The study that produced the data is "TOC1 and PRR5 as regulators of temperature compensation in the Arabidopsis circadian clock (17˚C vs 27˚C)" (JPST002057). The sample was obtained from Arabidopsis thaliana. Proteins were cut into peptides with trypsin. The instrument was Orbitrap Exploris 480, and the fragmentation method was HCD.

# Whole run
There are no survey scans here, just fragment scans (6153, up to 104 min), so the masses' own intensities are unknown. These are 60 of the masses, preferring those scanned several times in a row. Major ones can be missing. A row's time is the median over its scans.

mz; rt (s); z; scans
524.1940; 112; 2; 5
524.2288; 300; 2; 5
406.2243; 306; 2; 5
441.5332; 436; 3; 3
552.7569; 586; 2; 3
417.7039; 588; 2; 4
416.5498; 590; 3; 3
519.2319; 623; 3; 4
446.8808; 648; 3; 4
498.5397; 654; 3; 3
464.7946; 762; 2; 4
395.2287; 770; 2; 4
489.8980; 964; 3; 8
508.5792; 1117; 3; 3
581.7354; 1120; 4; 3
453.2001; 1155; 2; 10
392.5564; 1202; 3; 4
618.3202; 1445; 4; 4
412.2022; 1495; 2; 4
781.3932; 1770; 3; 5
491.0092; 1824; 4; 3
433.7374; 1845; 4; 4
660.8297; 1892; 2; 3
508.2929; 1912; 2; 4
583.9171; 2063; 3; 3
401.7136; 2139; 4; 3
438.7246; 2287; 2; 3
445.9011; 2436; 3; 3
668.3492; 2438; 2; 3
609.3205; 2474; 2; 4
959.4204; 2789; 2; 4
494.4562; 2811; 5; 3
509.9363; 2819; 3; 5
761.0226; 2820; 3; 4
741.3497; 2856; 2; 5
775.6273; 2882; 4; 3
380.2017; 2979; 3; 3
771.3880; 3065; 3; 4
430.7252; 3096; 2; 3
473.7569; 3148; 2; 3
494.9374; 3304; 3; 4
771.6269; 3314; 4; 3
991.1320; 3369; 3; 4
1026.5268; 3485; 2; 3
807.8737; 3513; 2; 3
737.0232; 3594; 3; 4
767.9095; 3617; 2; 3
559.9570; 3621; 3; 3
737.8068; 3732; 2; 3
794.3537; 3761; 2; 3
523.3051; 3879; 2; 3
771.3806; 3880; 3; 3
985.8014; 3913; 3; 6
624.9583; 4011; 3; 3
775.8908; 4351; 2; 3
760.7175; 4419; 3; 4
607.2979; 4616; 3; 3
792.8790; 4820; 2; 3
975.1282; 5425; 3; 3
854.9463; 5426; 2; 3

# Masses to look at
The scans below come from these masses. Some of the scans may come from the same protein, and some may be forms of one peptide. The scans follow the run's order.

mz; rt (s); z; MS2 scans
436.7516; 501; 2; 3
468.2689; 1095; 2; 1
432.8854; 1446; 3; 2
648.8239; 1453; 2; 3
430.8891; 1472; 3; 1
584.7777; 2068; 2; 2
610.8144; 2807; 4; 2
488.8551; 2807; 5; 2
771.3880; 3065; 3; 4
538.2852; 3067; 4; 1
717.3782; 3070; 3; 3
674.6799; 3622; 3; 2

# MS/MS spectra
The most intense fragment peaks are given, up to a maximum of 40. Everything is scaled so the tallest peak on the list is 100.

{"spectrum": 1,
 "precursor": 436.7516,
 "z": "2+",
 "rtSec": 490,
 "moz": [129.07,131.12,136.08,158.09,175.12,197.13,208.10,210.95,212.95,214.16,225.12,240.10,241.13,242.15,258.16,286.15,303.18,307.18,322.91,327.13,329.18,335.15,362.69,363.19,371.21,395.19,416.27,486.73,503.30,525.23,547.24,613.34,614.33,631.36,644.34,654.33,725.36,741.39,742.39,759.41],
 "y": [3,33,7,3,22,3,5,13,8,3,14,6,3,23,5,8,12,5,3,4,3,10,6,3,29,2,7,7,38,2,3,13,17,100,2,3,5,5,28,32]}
Fragment annotation:
175.12  y1
303.18  y2
416.27  y3
503.30  y4
631.36  y5
759.41  y6
242.15  b2
158.09  y1-NH3
286.15  y2-NH3
613.34  y5-H2O
614.33  y5-NH3
307.18  y5-H2O(2+)
742.39  y6-NH3
371.21  y6-H2O(2+)
225.12  b2-NH3
214.16  a2
329.18  int(QSL)
First choice: IQQSLQR
Assignment confidence: secure

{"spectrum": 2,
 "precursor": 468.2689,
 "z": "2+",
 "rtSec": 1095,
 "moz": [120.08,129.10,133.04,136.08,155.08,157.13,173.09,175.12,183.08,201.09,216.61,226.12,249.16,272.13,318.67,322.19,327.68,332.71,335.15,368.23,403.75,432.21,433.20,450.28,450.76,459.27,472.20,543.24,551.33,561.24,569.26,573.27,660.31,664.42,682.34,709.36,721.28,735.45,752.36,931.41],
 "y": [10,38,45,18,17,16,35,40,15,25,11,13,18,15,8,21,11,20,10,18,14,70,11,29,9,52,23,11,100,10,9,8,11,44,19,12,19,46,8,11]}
Fragment annotation:
175.12  y1
322.19  y2
450.28  y3
551.33  y4
664.42  y5
332.71  y5(2+)
735.45  y6
368.23  y6(2+)
403.75  y7(2+)
201.09  b2
272.13  b3
183.08  b2-H2O
173.09  a2
459.27  p-H2O(2+)
120.08  imm(F)
First choice: EAALTKFR
Assignment confidence: secure

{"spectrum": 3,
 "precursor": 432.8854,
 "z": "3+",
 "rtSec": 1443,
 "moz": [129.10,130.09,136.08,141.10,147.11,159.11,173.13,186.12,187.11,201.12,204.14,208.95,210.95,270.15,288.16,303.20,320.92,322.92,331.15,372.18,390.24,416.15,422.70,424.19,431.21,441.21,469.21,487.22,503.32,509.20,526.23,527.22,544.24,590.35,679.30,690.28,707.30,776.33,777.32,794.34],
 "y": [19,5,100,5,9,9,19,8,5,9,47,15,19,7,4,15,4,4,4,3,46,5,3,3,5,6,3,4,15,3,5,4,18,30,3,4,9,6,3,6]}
Fragment annotation:
147.11  y1
204.14  y2
303.20  y3
390.24  y4
503.32  y5
590.35  y6
487.22  b4
544.24  b5
707.30  b6
794.34  b7
129.10  y1-H2O
130.09  y1-NH3
186.12  y2-H2O
187.11  y2-NH3
469.21  b4-H2O
526.23  b5-H2O
690.28  b6-NH3
776.33  b7-H2O
173.13  int(SL-CO)
201.12  int(SL)
270.15  int(SLS-H2O)
288.16  int(SLS)
416.15  int(NEDG)
136.08  imm(Y)
First choice: KNEDGYSLSVGK
Assignment confidence: secure

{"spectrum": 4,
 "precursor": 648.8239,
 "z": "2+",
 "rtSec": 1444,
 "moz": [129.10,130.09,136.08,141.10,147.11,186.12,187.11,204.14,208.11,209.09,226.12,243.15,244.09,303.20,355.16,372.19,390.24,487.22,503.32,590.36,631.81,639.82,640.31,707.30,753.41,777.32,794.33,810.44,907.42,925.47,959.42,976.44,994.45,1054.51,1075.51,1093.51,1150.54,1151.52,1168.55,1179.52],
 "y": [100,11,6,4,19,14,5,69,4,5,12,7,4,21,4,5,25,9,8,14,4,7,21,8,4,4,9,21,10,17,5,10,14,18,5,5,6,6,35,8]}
The same neutral mass as scan 3, in a different charge state and at about the same time. The peaks in common include that scan's b6, b7, y1, y2, y3, y4, y5 and y6.
Fragment annotation:
147.11  y1
204.14  y2
303.20  y3
390.24  y4
503.32  y5
590.36  y6
753.41  y7
810.44  y8
925.47  y9
1054.51  y10
1168.55  y11
243.15  b2
372.19  b3
487.22  b4
707.30  b6
794.33  b7
907.42  b8
994.45  b9
1093.51  b10
1150.54  b11
129.10  y1-H2O
130.09  y1-NH3
186.12  y2-H2O
187.11  y2-NH3
1151.52  y11-NH3
226.12  b2-NH3
355.16  b3-NH3
976.44  b9-H2O
1075.51  b10-H2O
639.82  p-H2O(2+)
640.31  p-NH3(2+)
244.09  int(NE)
136.08  imm(Y)
First choice: KNEDGYSLSVGK
Assignment confidence: secure

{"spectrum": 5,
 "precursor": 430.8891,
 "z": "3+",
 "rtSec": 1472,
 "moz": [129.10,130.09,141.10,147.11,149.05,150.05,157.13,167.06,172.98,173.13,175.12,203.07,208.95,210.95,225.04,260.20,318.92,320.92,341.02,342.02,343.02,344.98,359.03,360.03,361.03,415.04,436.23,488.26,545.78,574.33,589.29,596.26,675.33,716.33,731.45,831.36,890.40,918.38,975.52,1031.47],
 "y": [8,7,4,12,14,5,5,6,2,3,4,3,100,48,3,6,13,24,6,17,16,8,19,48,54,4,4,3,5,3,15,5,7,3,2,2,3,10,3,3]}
Fragment annotation:
147.11  y1
260.20  y2
731.45  y6
975.52  y8
488.26  y8(2+)
545.78  y9(2+)
589.29  y10(2+)
1031.47  b9
129.10  y1-H2O
130.09  y1-NH3
173.13  a2
First choice: ISDDESRVELK
Assignment confidence: probable

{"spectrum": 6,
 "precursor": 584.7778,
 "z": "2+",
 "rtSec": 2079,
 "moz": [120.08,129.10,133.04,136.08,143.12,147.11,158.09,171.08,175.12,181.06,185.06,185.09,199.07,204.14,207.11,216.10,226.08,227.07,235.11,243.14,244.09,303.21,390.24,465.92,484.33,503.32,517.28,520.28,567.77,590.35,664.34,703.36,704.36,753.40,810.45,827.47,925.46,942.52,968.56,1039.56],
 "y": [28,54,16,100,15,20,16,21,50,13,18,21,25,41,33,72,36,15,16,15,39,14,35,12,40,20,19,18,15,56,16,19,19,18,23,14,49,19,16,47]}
Relative to scan 4, the neutral mass is about 128.09 Da lighter. Recurring here: scan 4's y1, y2, y3, y4, y5, y6, y8 and y9. Moved by the same mass: that scan's b3 to 244.09 (b2 here).
Fragment annotation:
147.11  y1
204.14  y2
303.21  y3
390.24  y4
503.32  y5
590.35  y6
810.45  y8
925.46  y9
244.09  b2
129.10  y1-H2O
226.08  b2-H2O
227.07  b2-NH3
216.10  a2
136.08  imm(Y)
First choice: NEDGYSLSVGK
Assignment confidence: secure

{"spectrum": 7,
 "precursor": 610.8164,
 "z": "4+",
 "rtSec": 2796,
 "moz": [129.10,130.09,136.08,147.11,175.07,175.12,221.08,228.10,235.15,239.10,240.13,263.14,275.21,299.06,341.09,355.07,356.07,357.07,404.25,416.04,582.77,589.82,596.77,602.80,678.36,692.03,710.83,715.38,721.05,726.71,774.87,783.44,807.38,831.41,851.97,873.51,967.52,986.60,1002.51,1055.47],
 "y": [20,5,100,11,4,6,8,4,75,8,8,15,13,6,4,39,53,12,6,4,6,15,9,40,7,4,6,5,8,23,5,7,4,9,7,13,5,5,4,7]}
Fragment annotation:
147.11  y1
275.21  y2
404.25  y3
873.51  y7
986.60  y8
783.44  y14(2+)
851.97  y15(2+)
726.71  y20(3+)
263.14  b2
129.10  y1-H2O
130.09  y1-NH3
235.15  a2
175.07  int(SS)
136.08  imm(Y)
First choice: YVSSATEHSAIGNHIDQLIEKK
Assignment confidence: probable

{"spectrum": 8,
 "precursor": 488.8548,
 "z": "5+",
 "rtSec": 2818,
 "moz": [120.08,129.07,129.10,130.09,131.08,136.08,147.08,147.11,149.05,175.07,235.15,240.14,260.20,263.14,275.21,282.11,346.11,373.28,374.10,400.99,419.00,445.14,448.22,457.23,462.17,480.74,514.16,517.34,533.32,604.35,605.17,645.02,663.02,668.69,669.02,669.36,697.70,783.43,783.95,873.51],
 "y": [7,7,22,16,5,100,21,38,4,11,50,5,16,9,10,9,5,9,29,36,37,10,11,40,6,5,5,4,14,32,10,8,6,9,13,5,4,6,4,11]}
Same neutral mass as scan 7, in a different charge state and at about the same time. The peaks in common include that scan's b2, y1, y2, y7 and y14(2+).
Fragment annotation:
147.11  y1
275.21  y2
517.34  y4
873.51  y7
783.43  y14(2+)
645.02  y17(3+)
668.69  y18(3+)
697.70  y19(3+)
263.14  b2
129.10  y1-H2O
130.09  y1-NH3
235.15  a2
147.08  int(SS-CO)
175.07  int(SS)
136.08  imm(Y)
669.02  y18(3+)+i
First choice: YVSSATEHSAIGNHIDQLIEKK
Assignment confidence: probable

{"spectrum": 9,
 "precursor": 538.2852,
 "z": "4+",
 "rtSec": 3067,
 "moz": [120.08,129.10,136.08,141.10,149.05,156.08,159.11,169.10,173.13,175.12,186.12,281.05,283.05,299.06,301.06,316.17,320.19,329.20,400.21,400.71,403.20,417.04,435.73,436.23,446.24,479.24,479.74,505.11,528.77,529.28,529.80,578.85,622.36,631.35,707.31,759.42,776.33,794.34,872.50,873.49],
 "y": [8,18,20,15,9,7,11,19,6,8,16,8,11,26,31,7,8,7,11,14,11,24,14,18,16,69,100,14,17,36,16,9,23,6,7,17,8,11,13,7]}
Relative to scan 1, the neutral mass is about 1277.62 Da heavier. The peaks in common include that scan's y1, y5 and y6.
Fragment annotation:
175.12  y1
631.35  y5
759.42  y6
872.50  y7
578.85  y10(2+)
622.36  y11(2+)
707.31  b6
794.34  b7
776.33  b7-H2O
136.08  imm(Y)
First choice: KNEDGYSLSVGKIQQSLQR
Assignment confidence: probable

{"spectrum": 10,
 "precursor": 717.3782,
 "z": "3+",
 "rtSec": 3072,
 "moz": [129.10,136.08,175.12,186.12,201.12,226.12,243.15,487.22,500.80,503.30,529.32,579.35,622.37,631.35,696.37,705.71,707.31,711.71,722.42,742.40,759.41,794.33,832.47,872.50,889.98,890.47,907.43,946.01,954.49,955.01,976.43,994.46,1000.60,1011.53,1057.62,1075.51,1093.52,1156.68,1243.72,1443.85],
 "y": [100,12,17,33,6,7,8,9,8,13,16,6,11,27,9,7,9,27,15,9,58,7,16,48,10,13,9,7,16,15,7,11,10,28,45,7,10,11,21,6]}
Same neutral mass as scan 9, in a different charge state and at about the same time. Recurring here: scan 9's b6, b7, y1, y5, y6, y7 and y11(2+).
Fragment annotation:
175.12  y1
503.30  y4
631.35  y5
759.41  y6
872.50  y7
1000.60  y8
500.80  y8(2+)
1057.62  y9
529.32  y9(2+)
1156.68  y10
1243.72  y11
622.37  y11(2+)
1443.85  y13
722.42  y13(2+)
832.47  y15(2+)
889.98  y16(2+)
954.49  y17(2+)
1011.53  y18(2+)
243.15  b2
487.22  b4
707.31  b6
794.33  b7
907.43  b8
994.46  b9
1093.52  b10
696.37  b13(2+)
742.40  y6-NH3
946.01  y17-NH3(2+)
226.12  b2-NH3
976.43  b9-H2O
1075.51  b10-H2O
711.71  p-NH3(3+)
186.12  int(GK)
201.12  int(SL)
136.08  imm(Y)
First choice: KNEDGYSLSVGKIQQSLQR
Assignment confidence: secure

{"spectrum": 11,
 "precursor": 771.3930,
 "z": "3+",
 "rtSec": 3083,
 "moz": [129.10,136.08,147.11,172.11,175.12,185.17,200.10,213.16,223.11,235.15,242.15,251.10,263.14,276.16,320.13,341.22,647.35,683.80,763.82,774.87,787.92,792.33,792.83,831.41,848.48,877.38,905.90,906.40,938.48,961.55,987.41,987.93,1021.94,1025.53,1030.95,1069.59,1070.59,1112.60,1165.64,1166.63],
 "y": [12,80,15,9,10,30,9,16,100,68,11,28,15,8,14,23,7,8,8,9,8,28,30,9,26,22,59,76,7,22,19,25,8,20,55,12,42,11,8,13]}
Relative to scan 7, this peptide measures about 128.08 Da lighter. Recurring here: that scan's b2 and y1. Moved by the same mass, divided by the ion's charge: scan 7's y15(2+) to 787.92 (y14(2+) here).
Fragment annotation:
147.11  y1
276.16  y2
1166.63  y10
787.92  y14(2+)
938.48  y17(2+)
1025.53  y19(2+)
263.14  b2
129.10  y1-H2O
235.15  a2
242.15  int(AIG)
136.08  imm(Y)
First choice: YVSSATEHSAIGNHIDQLIEK
Assignment confidence: probable

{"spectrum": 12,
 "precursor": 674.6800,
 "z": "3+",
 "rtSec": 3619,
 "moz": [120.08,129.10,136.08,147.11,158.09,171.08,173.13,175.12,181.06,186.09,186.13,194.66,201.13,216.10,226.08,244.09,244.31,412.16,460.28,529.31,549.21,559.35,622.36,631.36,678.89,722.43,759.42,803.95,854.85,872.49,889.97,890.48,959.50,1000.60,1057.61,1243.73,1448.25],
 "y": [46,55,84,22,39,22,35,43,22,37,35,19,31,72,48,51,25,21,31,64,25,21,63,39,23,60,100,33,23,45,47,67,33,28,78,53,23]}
Against scan 9, this peptide measures about 128.09 Da lighter. The peaks in common include scan 9's y1, y5, y6, y7 and y11(2+).
Fragment annotation:
175.12  y1
631.36  y5
759.42  y6
872.49  y7
1000.60  y8
1057.61  y9
529.31  y9(2+)
1243.73  y11
622.36  y11(2+)
722.43  y13(2+)
803.95  y14(2+)
889.97  y16(2+)
244.09  b2
158.09  y1-NH3
226.08  b2-H2O
216.10  a2
173.13  int(SL-CO)
186.13  int(GK)
201.13  int(SL)
136.08  imm(Y)
890.48  y16(2+)+i
First choice: NEDGYSLSVGKIQQSLQR
Assignment confidence: secure

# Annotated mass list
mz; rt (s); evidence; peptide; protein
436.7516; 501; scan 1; IQQSLQR; APRR5
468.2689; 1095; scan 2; EAALTKFR; APRR5 (or a close relative)
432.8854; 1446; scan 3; KNEDGYSLSVGK; APRR5
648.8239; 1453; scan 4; KNEDGYSLSVGK; APRR5
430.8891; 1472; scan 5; ISDDESRVELK; LWD2
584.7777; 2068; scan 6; NEDGYSLSVGK; APRR5
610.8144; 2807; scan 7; YVSSATEHSAIGNHIDQLIEKK; APRR5
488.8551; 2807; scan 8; YVSSATEHSAIGNHIDQLIEKK; APRR5
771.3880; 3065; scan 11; YVSSATEHSAIGNHIDQLIEK; APRR5
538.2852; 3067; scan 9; KNEDGYSLSVGKIQQSLQR; APRR5
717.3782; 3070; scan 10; KNEDGYSLSVGKIQQSLQR; APRR5
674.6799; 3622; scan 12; NEDGYSLSVGKIQQSLQR; APRR5

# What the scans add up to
- Scans 1, 2, 3, 4, 6, 7, 8, 9, 10, 11 and 12: 8 peptides of Two-component response regulator-like APRR5 (APRR5, Q6LA42). These scans cover residues 470-517 of its 558 residues. 1 of the peptides could also come from a close relative.